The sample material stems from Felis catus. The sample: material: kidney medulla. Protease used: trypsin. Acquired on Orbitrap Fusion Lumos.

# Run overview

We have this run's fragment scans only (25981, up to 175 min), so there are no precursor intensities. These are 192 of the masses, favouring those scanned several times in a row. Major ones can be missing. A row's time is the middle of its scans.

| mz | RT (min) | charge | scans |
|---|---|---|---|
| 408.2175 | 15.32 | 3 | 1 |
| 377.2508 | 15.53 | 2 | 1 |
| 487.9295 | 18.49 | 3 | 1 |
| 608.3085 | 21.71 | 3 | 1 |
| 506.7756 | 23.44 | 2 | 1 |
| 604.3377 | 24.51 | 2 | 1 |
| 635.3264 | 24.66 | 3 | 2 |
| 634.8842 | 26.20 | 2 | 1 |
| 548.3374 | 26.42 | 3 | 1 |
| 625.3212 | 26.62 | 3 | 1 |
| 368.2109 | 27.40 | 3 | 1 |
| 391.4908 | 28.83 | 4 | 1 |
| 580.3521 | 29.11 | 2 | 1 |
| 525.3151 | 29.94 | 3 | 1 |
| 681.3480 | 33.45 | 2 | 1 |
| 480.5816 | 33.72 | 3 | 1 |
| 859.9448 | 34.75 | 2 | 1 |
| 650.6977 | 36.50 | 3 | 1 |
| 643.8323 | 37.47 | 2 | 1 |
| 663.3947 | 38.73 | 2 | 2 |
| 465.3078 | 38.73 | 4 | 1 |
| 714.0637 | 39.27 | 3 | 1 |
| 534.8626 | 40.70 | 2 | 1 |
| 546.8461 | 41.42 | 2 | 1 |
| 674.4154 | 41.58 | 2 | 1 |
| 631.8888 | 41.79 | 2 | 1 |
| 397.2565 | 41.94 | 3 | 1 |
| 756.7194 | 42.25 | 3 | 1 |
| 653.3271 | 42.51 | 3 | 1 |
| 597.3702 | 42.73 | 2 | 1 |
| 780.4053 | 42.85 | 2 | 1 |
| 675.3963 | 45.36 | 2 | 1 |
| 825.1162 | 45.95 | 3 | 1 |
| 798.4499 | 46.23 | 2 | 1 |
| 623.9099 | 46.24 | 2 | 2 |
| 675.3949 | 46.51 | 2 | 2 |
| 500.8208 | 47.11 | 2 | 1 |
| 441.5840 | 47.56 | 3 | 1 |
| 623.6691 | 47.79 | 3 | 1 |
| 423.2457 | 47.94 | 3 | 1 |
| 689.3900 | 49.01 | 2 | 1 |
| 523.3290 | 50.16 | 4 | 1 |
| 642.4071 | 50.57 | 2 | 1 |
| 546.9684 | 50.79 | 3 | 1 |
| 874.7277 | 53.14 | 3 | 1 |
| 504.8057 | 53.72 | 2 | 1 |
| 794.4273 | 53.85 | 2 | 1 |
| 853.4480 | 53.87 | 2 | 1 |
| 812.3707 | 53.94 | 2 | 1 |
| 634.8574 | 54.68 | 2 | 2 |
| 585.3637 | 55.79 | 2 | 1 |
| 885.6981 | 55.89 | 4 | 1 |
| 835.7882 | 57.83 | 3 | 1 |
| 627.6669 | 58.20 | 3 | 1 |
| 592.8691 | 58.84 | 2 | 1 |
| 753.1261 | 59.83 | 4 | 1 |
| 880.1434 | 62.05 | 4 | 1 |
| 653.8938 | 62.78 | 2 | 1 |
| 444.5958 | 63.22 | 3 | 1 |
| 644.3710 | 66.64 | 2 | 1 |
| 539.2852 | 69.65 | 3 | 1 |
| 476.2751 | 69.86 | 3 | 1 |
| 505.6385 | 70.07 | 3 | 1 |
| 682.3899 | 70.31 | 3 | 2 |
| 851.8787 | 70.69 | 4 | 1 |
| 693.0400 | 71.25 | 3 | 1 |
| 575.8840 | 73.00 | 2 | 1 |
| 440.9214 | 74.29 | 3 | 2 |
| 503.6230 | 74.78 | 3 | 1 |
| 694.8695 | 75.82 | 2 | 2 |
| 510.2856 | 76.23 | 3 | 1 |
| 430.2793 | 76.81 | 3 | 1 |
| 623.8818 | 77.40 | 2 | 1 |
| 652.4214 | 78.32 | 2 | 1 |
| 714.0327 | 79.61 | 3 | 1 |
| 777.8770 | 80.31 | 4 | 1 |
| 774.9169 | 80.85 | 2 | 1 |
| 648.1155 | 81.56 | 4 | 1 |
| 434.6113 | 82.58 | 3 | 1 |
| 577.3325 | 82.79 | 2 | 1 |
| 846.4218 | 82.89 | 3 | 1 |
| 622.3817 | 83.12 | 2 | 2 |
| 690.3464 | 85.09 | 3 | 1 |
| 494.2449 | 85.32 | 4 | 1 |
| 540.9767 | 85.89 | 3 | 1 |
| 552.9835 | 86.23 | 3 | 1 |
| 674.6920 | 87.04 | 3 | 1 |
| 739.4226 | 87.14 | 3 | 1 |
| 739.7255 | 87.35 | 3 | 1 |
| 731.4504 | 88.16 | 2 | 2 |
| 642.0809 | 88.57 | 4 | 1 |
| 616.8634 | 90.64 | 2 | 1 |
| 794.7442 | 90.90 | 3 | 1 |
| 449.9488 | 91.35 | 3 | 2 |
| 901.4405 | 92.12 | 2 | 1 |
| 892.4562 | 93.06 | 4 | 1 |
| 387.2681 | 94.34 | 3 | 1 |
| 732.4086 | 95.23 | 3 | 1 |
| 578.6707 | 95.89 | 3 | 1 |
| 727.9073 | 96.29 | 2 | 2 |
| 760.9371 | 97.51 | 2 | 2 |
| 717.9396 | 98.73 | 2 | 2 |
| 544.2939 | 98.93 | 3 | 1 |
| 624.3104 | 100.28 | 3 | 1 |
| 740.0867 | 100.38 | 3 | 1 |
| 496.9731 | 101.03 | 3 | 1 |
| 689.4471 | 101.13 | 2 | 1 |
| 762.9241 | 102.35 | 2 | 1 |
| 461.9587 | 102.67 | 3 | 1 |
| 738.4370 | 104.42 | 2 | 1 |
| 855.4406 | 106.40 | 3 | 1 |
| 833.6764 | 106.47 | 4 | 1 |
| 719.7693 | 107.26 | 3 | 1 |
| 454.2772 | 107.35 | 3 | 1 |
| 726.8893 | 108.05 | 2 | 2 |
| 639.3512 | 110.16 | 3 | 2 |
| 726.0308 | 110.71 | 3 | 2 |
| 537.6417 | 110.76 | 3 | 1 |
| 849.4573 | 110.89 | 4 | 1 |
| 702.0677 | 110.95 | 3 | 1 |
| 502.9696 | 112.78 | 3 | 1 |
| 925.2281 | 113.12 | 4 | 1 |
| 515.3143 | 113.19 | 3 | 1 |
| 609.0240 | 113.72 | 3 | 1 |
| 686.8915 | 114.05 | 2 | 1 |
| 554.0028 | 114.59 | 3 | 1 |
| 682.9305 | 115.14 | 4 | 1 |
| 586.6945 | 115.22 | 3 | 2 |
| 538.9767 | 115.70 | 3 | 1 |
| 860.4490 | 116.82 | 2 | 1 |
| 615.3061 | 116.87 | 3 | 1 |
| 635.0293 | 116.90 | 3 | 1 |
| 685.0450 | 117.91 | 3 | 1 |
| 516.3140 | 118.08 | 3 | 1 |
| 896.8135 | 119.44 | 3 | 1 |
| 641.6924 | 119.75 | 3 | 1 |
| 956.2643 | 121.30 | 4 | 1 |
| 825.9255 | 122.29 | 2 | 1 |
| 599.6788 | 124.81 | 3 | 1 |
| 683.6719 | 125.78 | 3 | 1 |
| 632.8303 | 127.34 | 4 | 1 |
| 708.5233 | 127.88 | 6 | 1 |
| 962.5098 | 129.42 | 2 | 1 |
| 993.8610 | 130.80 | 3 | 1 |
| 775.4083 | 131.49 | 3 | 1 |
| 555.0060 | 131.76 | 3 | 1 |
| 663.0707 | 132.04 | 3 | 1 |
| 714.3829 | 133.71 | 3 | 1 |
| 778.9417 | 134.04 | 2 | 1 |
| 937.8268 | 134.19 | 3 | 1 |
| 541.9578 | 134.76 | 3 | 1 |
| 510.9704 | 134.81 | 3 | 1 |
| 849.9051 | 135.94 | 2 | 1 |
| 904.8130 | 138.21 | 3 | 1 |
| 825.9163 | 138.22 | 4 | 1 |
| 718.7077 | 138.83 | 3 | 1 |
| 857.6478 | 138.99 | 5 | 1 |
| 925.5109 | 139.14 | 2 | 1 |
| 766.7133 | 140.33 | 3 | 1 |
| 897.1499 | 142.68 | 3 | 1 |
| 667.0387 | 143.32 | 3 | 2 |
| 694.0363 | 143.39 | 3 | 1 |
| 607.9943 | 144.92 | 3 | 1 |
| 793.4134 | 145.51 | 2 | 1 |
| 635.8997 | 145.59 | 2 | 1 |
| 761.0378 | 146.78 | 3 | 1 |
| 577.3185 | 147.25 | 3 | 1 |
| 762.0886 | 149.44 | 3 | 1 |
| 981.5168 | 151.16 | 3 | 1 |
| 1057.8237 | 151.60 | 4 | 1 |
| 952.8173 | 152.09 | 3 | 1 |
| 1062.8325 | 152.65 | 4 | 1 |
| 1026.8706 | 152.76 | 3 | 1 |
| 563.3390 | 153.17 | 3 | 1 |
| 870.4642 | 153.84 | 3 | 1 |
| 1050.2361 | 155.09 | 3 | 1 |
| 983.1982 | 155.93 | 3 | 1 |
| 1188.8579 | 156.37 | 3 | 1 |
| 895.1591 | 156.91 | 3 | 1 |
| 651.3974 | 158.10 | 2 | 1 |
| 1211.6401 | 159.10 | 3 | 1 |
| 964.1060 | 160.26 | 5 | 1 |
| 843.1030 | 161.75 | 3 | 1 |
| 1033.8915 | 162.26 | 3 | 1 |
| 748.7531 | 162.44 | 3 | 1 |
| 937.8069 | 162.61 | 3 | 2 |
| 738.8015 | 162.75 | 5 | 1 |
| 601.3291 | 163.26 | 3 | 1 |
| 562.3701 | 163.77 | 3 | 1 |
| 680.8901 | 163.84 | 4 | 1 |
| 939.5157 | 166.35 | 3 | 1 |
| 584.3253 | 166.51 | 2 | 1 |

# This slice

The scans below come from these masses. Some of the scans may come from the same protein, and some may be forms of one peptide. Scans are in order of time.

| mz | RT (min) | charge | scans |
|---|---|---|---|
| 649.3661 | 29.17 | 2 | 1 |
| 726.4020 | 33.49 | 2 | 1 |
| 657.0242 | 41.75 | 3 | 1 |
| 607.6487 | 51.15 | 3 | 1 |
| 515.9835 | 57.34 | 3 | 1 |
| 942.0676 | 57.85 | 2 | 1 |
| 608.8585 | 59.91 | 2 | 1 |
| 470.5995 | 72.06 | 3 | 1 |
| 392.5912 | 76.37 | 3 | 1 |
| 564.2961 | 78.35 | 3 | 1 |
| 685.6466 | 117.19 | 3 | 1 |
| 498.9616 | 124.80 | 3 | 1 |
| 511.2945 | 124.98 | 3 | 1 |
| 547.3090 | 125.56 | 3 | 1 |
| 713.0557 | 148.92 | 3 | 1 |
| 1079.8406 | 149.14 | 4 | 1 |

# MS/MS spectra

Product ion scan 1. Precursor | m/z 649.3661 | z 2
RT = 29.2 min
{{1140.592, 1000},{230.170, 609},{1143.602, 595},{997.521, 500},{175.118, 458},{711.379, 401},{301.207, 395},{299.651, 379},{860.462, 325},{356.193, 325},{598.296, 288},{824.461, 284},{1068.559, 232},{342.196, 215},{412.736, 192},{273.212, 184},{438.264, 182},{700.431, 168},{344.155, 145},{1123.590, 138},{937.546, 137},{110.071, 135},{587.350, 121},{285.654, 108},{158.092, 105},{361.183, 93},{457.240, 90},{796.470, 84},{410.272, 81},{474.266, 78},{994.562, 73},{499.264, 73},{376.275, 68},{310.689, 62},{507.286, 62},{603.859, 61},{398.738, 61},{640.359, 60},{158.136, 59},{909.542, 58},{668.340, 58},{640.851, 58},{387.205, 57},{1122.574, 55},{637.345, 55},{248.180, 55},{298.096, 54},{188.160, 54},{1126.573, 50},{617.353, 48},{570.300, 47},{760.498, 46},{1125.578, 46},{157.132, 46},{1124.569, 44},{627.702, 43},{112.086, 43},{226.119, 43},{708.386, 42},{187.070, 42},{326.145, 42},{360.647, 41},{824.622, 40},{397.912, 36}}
Likeliest peptide: (tmt)-AHC(cam)LLLGER
How sure: 0.99
Competing matches: none
Source protein: Nicotinate-nucleotide pyrophosphorylase [carboxylating] (QPRT, A0ABI8AAB2)
Labelled peaks:
110.071: H immonium
112.086: R-17 immonium
158.092: y1-17
175.118: y1
187.070: int(GE)
230.170: cleaved tag
273.212: a1
298.096: int(HC(cam))
301.207: b1
344.155: y3-17
356.193: b4^2+
361.183: y3
387.205: int(C(cam)LL)
410.272: a2
412.736: b5^2+
438.264: b2
457.240: y4-17
474.266: y4
499.264: y8^2+
570.300: a3
587.350: y5
598.296: b3
640.359: parent-18^2+
640.851: parent-17^2+
700.431: y6
711.379: b4
796.470: a5
824.461: b5
860.462: y7
937.546: b6
994.562: b7
997.521: y8

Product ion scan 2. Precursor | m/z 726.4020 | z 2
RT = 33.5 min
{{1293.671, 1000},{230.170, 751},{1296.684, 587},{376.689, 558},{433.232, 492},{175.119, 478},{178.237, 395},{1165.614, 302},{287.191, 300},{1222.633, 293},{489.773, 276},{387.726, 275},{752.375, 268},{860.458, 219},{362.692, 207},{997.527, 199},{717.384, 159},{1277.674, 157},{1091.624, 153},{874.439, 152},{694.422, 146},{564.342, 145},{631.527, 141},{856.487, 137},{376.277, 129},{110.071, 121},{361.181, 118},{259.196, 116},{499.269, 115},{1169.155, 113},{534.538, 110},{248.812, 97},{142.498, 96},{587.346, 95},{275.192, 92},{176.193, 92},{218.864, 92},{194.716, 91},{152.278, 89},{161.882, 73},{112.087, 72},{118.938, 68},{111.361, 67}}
Against scan 1, the neutral mass is about 154.07 Da heavier. Shared peaks include scan 1's y1, y3, y5, y7, y8 and y8^2+. Shifted by that mass, divided by the ion's charge: scan 1's b3 to 752.375 (b5 here), b4^2+ to 433.232 (b6^2+ here), b5^2+ to 489.773 (b7^2+ here), b6 to 1091.624 (b8 here).
Likeliest peptide: (tmt)-GPAHC(cam)LLLGER
How sure: 0.99
Competing matches: none
Source protein: Nicotinate-nucleotide pyrophosphorylase [carboxylating] (QPRT, A0ABI8AAB2)
Labelled peaks:
110.071: H immonium
112.087: R-17 immonium
175.119: y1
230.170: cleaved tag
259.196: a1
287.191: b1
361.181: y3
376.689: b5^2+
433.232: b6^2+
489.773: b7^2+
499.269: y8^2+
587.346: y5
752.375: b5
860.458: y7
997.527: y8
1091.624: b8
1165.614: y10
1277.674: b10

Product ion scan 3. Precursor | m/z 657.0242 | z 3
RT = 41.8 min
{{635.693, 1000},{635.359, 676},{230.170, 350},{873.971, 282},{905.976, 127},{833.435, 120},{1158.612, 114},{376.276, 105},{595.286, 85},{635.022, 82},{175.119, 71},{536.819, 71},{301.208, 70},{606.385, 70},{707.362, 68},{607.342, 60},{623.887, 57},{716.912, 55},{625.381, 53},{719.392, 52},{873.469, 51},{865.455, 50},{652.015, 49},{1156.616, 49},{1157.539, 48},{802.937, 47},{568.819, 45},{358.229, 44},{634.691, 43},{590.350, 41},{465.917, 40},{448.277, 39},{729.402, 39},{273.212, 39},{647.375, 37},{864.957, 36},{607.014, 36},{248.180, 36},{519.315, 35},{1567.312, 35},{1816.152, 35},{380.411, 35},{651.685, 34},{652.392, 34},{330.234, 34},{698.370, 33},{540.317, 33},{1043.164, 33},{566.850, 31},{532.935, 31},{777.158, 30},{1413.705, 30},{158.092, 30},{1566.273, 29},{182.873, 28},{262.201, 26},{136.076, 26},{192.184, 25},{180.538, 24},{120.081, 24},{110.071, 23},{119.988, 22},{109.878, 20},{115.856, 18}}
Likeliest peptide: (tmt)-AFAAGADIK(tmt)EM(ox)QSR
How sure: 0.90
Competing matches: none
Source protein: Enoyl-CoA hydratase, mitochondrial (A0ABI7X9J1)
Labelled peaks:
120.081: F immonium
158.092: y1-17
175.119: y1
230.170: cleaved tag
273.212: a1
301.208: b1
448.277: b2
519.315: b3
536.819: y7-64^2+
568.819: y7^2+
590.350: b4
635.693: parent-64^3+
647.375: b5
652.392: b9^2+
716.912: b10^2+
833.435: b7

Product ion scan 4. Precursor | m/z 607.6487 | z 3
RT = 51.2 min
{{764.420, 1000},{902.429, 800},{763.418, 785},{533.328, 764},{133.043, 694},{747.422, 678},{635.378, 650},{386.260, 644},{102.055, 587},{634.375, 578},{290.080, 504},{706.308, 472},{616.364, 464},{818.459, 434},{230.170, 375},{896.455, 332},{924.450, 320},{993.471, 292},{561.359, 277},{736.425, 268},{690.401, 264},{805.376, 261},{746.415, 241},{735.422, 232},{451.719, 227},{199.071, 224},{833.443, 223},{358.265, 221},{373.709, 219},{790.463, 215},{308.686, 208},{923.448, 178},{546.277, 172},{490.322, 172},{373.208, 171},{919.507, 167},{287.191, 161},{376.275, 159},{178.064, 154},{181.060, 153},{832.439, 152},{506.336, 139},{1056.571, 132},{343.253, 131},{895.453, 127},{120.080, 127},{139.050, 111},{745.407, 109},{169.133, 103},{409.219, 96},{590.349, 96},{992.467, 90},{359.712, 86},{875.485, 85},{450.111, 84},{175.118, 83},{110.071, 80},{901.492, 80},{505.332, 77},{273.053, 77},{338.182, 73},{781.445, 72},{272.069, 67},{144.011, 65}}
Likeliest peptide: (tmt)-LFAEGATPVC(cam)HAYR
How sure: 0.99
Competing matches: none
Source protein: Nicotinate-nucleotide pyrophosphorylase [carboxylating] (QPRT, A0ABI8AAB2)
Labelled peaks:
102.055: E immonium
110.071: H immonium
120.080: F immonium
133.043: C(cam) immonium
175.118: y1
230.170: cleaved tag
338.182: y2
343.253: b1
409.219: y3
451.719: y7^2+
490.322: b2
546.277: y4
561.359: b3
690.401: b4
706.308: y5
747.422: b5
790.463: a6
805.376: y6
818.459: b6
901.492: b7-18
902.429: y7
919.507: b7

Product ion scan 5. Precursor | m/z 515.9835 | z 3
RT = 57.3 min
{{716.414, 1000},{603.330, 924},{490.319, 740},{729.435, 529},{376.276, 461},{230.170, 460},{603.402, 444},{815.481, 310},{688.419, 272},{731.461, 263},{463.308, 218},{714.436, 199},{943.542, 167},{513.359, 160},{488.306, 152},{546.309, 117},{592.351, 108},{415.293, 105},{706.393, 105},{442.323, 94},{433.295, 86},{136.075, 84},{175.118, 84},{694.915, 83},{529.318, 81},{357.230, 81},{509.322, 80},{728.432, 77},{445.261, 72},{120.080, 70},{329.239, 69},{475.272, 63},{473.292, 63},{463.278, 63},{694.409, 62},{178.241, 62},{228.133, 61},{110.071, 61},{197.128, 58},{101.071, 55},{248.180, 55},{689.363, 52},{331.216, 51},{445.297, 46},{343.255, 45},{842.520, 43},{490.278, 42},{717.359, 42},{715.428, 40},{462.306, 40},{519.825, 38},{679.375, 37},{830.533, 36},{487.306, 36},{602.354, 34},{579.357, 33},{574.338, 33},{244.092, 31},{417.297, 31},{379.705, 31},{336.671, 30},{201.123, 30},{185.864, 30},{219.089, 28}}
Likeliest peptide: (tmt)-TSGAGLVQINK(tmt)
How sure: 0.99
Competing matches: none
Source protein: MRH domain-containing protein (M6PR, A0ABI7ZR65)
Labelled peaks:
101.071: Q immonium
228.133: int(VQ)
230.170: cleaved tag
331.216: b1
376.276: y1
473.292: y2-17
475.272: b3
490.319: y2
546.309: b4
603.330: b5
603.402: y3
688.419: a6
714.436: y4-17
716.414: b6
731.461: y4
815.481: b7
830.533: y5
943.542: b8
Likely co-fragmented peptide: (tmt)-VIATDINESK(tmt)/3 at m/z 516.64, with b2 442.323, y2 463.308, b3 513.359, y3 592.351, y4 706.393, b5 729.435, b6 842.520

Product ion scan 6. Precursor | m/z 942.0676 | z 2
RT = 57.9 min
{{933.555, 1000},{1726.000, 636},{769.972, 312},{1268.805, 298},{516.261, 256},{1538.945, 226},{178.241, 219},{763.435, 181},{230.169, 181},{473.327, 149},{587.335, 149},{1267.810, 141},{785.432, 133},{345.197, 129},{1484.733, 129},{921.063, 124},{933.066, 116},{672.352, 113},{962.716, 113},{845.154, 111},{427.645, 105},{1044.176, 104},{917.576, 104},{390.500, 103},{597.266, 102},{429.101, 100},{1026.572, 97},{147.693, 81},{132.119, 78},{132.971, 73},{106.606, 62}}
Likeliest peptide: (tmt)-DGNVGLIQLNRPK(tmt) via the M+1 peak
How sure: 0.99
Competing matches: none
Source protein: Enoyl-CoA hydratase, mitochondrial (A0ABI7X9J1)
Labelled peaks:
230.169: cleaved tag
345.197: b1
473.327: y2
516.261: b3
672.352: b5
785.432: b6
933.066: parent-17^2+
1026.572: b8
1267.810: y9
1268.805: y9 M+1

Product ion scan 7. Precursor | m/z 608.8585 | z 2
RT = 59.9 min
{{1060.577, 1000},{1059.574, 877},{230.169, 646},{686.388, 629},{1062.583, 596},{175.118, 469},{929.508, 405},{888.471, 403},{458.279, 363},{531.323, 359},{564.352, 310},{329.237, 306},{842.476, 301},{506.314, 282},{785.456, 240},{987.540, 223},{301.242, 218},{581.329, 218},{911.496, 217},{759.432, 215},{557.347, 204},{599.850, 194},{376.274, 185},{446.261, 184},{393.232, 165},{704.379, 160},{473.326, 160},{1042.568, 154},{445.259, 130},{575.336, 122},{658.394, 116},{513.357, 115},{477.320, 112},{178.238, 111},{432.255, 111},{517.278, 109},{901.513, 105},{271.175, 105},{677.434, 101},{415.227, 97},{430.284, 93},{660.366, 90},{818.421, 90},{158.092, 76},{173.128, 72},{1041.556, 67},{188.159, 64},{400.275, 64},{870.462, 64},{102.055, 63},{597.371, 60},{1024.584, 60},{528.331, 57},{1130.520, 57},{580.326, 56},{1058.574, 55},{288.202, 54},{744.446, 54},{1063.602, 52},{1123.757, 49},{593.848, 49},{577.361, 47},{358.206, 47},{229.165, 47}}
Likeliest peptide: (tmt)-VEVEVGSLR
How sure: 0.99
Competing matches: none
Source protein: Nicotinate-nucleotide pyrophosphorylase [carboxylating] (QPRT, A0ABI8AAB2)
Labelled peaks:
102.055: E immonium
158.092: y1-17
175.118: y1
230.169: cleaved tag
271.175: y2-17
288.202: y2
301.242: a1
329.237: b1
358.206: y3-17
415.227: y4-17
430.284: a2
432.255: y4
458.279: b2
531.323: y5
557.347: b3
599.850: parent-18^2+
658.394: a4
660.366: y6
686.388: b4
759.432: y7
785.456: b5
842.476: b6
870.462: y8-18
888.471: y8
901.513: a7
911.496: b7-18
929.508: b7
1024.584: b8-18

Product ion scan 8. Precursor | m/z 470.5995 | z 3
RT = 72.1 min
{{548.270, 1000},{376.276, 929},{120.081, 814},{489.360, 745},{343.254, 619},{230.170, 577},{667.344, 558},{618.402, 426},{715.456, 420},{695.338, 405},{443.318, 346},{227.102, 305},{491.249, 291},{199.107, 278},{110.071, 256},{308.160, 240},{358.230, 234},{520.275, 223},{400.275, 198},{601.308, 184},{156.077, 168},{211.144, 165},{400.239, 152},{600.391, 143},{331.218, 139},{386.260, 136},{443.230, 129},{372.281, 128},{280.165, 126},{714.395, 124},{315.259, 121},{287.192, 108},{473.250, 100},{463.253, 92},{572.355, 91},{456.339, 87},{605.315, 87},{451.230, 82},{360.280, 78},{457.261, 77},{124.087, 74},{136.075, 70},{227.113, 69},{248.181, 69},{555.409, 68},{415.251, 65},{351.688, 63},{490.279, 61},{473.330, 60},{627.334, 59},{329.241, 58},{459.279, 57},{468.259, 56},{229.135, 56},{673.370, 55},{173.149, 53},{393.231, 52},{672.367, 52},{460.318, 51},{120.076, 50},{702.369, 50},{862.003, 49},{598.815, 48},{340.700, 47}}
Likeliest peptide: (tmt)-TC(cam)GFPEIK(tmt)
How sure: 0.99
Competing matches: none
Source protein: Sushi domain-containing protein (LOC101085428, A0ABI7WAM4)
Labelled peaks:
120.081: F immonium
199.107: int(PE-28)
227.102: int(PE)
230.170: cleaved tag
331.218: b1
358.230: y4^2+
376.276: y1
463.253: a2
489.360: y2
491.249: b2
520.275: a3
548.270: b3
600.391: y3-18
618.402: y3
667.344: a4
695.338: b4
715.456: y4

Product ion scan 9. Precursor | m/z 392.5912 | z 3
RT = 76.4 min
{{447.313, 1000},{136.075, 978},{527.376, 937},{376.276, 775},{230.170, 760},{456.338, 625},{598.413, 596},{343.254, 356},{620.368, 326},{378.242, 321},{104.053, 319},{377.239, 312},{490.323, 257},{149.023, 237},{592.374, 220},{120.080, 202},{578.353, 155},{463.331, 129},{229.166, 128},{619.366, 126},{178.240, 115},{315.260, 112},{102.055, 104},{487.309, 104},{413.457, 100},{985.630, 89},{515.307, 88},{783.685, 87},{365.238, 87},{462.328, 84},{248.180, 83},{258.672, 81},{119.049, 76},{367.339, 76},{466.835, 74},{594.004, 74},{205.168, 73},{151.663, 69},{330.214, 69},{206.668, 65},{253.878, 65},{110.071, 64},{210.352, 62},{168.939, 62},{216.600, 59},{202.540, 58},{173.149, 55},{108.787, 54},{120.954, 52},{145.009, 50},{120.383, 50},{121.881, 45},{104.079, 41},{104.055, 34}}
Likeliest peptide: (tmt)-IIAAMAK(tmt)
How sure: 0.98
Competing matches: none
Source protein: Enoyl-CoA hydratase, mitochondrial (A0ABI7X9J1)
Labelled peaks:
104.053: M immonium
230.170: cleaved tag
315.260: a1
343.254: b1
376.276: y1
447.313: y2
456.338: b2
527.376: b3
578.353: y3
598.413: b4

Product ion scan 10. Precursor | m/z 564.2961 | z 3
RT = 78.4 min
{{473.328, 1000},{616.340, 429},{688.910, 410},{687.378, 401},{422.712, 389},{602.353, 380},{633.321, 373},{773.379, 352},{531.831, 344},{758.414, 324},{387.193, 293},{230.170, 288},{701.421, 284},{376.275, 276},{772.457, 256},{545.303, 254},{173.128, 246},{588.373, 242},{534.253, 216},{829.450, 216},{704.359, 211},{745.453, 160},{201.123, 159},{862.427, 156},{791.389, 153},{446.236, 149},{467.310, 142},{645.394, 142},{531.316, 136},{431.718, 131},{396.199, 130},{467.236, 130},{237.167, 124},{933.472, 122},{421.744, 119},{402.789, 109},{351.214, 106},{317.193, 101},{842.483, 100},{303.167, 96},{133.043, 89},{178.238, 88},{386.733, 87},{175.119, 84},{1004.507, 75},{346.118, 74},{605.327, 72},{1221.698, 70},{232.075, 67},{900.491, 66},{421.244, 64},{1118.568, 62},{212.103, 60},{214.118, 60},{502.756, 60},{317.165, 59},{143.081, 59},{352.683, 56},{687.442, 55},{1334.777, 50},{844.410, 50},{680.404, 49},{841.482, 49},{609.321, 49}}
Likeliest peptide: (tmt)-C(cam)SGVASAAAAAVEAAR
How sure: 0.99
Competing matches: none
Source protein: Nicotinate-nucleotide pyrophosphorylase [carboxylating] (QPRT, A0ABI8AAB2)
Labelled peaks:
133.043: C(cam) immonium
175.119: y1
214.118: int(AAA)
230.170: cleaved tag
317.193: y3
446.236: y4
534.253: b3
545.303: y5
605.327: a4
616.340: y6
633.321: b4
687.378: y7
704.359: b5
758.414: y8
773.379: b6-18
791.389: b6
829.450: y9
844.410: b7-18
862.427: b7
900.491: y10
933.472: b8
1004.507: b9

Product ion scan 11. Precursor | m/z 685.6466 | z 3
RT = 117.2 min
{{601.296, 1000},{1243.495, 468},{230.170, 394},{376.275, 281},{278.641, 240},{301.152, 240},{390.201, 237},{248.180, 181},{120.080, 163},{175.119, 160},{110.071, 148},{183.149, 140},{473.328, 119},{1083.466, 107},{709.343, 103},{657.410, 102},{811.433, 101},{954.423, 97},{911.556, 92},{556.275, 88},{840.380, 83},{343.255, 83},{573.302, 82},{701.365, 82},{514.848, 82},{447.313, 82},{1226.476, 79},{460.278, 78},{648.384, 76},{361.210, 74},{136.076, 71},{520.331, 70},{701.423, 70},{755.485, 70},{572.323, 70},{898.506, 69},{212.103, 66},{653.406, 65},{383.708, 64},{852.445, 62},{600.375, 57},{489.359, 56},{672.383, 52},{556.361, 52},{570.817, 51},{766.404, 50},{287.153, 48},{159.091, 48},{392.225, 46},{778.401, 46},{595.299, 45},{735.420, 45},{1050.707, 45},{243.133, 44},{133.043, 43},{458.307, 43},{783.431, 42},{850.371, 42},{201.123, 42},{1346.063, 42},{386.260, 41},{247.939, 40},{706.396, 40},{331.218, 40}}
Likeliest peptide: (tmt)-C(cam)PNPIC(cam)ENMNFSWR via the M+1 peak
How sure: 0.99
Competing matches: none
Source protein: FUS RNA binding protein (FUS, A0ABI7YYH2)
Labelled peaks:
120.080: F immonium
133.043: C(cam) immonium
159.091: W immonium
175.119: y1
230.170: cleaved tag
390.201: b1
573.302: a3
595.299: y4
601.296: b3
709.343: y5
811.433: b5
840.380: y6
954.423: y7
1083.466: y8
1226.476: y9-17
1243.495: y9

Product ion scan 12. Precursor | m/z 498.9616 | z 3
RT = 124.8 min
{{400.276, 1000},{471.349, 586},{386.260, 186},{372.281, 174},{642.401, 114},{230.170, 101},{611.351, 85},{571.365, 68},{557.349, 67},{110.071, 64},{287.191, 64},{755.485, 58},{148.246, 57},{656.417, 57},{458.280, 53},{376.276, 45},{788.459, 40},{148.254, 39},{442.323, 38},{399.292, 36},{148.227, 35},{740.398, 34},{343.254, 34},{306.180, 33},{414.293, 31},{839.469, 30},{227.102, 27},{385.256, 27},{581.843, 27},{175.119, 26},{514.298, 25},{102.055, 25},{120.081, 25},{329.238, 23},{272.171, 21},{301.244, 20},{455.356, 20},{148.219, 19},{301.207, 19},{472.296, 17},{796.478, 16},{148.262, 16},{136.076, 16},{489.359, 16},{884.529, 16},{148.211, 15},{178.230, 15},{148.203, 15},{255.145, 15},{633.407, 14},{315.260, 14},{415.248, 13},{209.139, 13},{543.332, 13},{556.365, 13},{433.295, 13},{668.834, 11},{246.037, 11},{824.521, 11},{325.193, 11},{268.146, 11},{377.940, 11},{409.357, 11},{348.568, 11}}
Likeliest peptide: (tmt)-LVEALEPELPR
How sure: 0.99
Competing matches: none
Source protein: Selenoprotein O (SELENOO, A0ABI7ZX50)
Labelled peaks:
102.055: E immonium
175.119: y1
230.170: cleaved tag
255.145: y2-17
272.171: y2
306.180: y5^2+
315.260: a1
343.254: b1
385.256: y3
442.323: b2
514.298: y4
571.365: b3
611.351: y5
642.401: b4
740.398: y6
755.485: b5
884.529: b6

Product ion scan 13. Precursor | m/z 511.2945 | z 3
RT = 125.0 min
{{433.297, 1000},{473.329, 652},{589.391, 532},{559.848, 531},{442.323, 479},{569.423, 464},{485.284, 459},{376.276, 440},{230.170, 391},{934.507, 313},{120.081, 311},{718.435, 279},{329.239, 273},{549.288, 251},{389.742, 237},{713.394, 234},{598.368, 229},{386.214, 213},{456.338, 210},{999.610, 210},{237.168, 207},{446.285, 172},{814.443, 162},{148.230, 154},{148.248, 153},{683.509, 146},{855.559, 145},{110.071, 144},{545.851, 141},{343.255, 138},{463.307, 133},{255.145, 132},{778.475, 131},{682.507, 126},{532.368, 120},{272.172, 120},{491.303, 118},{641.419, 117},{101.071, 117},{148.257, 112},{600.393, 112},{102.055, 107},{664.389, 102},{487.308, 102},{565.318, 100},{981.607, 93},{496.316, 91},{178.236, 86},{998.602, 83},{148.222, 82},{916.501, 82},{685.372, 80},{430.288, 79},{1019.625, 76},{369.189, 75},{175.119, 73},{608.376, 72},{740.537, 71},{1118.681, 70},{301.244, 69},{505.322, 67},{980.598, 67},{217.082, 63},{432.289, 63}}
Likeliest peptide: (tmt)-VLFETDLVNPR
How sure: 0.99
Competing matches: none
Source protein: Nidogen 1 (NID1, A0ABI7YTU5)
Labelled peaks:
102.055: E immonium
120.081: F immonium
175.119: y1
230.170: cleaved tag
255.145: y2-17
272.172: y2
301.244: a1
329.239: b1
369.189: y3-17
386.214: y3
442.323: b2
485.284: y4
589.391: b3
598.368: y5
713.394: y6
718.435: b4
814.443: y7
916.501: b6-18
934.507: b6

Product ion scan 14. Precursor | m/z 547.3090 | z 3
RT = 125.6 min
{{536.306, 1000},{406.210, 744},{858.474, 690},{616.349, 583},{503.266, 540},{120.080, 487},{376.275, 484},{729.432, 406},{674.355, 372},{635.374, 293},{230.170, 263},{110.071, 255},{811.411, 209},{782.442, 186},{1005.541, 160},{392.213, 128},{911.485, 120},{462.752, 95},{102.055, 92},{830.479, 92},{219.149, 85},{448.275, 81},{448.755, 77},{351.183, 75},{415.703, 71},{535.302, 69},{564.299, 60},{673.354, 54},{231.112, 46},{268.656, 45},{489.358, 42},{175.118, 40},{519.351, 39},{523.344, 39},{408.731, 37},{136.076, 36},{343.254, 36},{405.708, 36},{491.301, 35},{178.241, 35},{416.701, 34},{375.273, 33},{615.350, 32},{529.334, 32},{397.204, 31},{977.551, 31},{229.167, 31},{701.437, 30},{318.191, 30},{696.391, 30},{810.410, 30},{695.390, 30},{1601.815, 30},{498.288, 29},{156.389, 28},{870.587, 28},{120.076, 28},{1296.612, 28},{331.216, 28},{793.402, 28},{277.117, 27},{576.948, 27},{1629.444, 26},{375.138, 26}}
Likeliest peptide: (tmt)-TGDIIEFVC(cam)K(tmt)
How sure: 0.99
Competing matches: none
Source protein: Sushi domain-containing protein (LOC101085428, A0ABI7WAM4)
Labelled peaks:
102.055: E immonium
120.080: F immonium
230.170: cleaved tag
268.656: y2^2+
277.117: int(EF)
318.191: y3^2+
331.216: b1
376.275: y1
503.266: b3
536.306: y2
616.349: b4
635.374: y3
701.437: a5
729.432: b5
782.442: y4
830.479: a6
858.474: b6
911.485: y5
977.551: a7
1005.541: b7

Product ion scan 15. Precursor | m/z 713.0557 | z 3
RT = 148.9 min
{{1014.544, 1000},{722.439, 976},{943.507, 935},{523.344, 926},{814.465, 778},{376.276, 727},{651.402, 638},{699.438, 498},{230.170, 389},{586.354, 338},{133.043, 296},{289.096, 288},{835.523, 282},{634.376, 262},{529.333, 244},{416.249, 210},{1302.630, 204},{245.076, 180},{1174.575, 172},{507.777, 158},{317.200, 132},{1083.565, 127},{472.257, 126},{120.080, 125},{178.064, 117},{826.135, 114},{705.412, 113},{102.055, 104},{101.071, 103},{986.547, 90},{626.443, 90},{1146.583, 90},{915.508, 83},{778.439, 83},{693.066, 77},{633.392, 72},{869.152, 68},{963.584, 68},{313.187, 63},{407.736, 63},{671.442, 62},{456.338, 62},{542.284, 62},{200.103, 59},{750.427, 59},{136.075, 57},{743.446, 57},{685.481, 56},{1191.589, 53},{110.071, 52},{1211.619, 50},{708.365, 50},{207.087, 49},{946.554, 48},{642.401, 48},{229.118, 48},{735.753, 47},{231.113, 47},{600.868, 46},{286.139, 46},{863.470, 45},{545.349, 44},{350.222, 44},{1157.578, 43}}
Likeliest peptide: (tmt)-WLGLDEAC(cam)QLAQFK(tmt)
How sure: 0.99
Competing matches: none
Source protein: Bis(5'-nucleosyl)-tetraphosphatase [asymmetrical] (NUDT2, A0ABI7XF66)
Labelled peaks:
101.071: Q immonium
102.055: E immonium
120.080: F immonium
133.043: C(cam) immonium
200.103: int(AQ)
229.118: int(LD)
230.170: cleaved tag
245.076: int(DE)
286.139: int(GLD)
289.096: int(C(cam)Q)
313.187: int(QLA)
376.276: y1
416.249: b1
523.344: y2
529.333: b2
586.354: b3
633.392: y3-18
634.376: y3-17
651.402: y3
671.442: a4
699.438: b4
705.412: y4-17
722.439: y4
814.465: b5
835.523: y5
915.508: a6
943.507: b6
946.554: y6-17
963.584: y6
986.547: a7
1014.544: b7
1146.583: a8
1174.575: b8
1302.630: b9

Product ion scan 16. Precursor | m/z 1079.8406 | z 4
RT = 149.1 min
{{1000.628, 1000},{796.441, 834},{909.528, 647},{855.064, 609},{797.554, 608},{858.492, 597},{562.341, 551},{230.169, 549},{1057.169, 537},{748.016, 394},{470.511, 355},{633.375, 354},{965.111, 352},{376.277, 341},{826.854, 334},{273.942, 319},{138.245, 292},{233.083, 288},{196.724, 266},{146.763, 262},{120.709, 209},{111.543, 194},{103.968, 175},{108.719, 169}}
Likeliest peptide: (tmt)-VK(tmt)K(tmt)PVIAAVN(deam)GYALGGGC(cam)ELAMMC(cam)DIIYAGEK(tmt)
How sure: 0.90
Competing matches: none
Source protein: Enoyl-CoA hydratase, mitochondrial (A0ABI7X9J1)
Labelled peaks:
230.169: cleaved tag
376.277: y1
562.341: y3
633.375: y4
748.016: b8^2+
796.441: y5
797.554: b9^2+
855.064: b10^2+
858.492: b19^3+
909.528: y6
965.111: b12^2+
1000.628: b13^2+
1057.169: b14^2+

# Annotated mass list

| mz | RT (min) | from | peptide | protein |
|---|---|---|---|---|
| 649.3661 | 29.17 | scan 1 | (tmt)-AHC(cam)LLLGER | QPRT |
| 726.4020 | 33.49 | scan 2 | (tmt)-GPAHC(cam)LLLGER | QPRT |
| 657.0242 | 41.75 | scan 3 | (tmt)-AFAAGADIK(tmt)EM(ox)QSR | Enoyl-CoA hydratase, mitochondrial (A0ABI7X9J1) |
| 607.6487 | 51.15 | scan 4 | (tmt)-LFAEGATPVC(cam)HAYR | QPRT |
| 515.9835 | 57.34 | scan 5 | (tmt)-TSGAGLVQINK(tmt) | M6PR |
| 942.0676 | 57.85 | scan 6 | (tmt)-DGNVGLIQLNRPK(tmt) via the M+1 peak | Enoyl-CoA hydratase, mitochondrial (A0ABI7X9J1) |
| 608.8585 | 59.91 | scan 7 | (tmt)-VEVEVGSLR | QPRT |
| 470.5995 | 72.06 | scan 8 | (tmt)-TC(cam)GFPEIK(tmt) | Sushi domain-containing protein (A0ABI7WAM4) |
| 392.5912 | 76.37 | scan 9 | (tmt)-IIAAMAK(tmt) | Enoyl-CoA hydratase, mitochondrial (A0ABI7X9J1) |
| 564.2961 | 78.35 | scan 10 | (tmt)-C(cam)SGVASAAAAAVEAAR | QPRT |
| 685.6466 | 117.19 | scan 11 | (tmt)-C(cam)PNPIC(cam)ENMNFSWR via the M+1 peak | FUS |
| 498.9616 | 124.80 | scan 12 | (tmt)-LVEALEPELPR | SELENOO |
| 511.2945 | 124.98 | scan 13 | (tmt)-VLFETDLVNPR | NID1 |
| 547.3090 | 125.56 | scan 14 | (tmt)-TGDIIEFVC(cam)K(tmt) | Sushi domain-containing protein (A0ABI7WAM4) |
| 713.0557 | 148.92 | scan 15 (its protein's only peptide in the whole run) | (tmt)-WLGLDEAC(cam)QLAQFK(tmt) | NUDT2 (rests on one peptide) |
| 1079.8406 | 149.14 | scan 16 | (tmt)-VK(tmt)K(tmt)PVIAAVN(deam)GYALGGGC(cam)ELAMMC(cam)DIIYAGEK(tmt) | Enoyl-CoA hydratase, mitochondrial (A0ABI7X9J1) |

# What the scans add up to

- Scans 1, 2, 4, 7 and 10: 5 peptides of Nicotinate-nucleotide pyrophosphorylase [carboxylating] (QPRT, A0ABI8AAB2). These scans cover residues 97-107, 116-131, 203-211 and 290-303 of its 304 residues.
- Scans 3, 6, 9 and 16: 4 peptides of Enoyl-CoA hydratase, mitochondrial (A0ABI7X9J1). These scans cover residues 268-280, 317-330, 350-381 and 459-465 of its 514 residues.
- Scans 8 and 14: 2 peptides of Sushi domain-containing protein (LOC101085428, A0ABI7WAM4). These scans cover residues 89-96 and 300-309 of its 340 residues.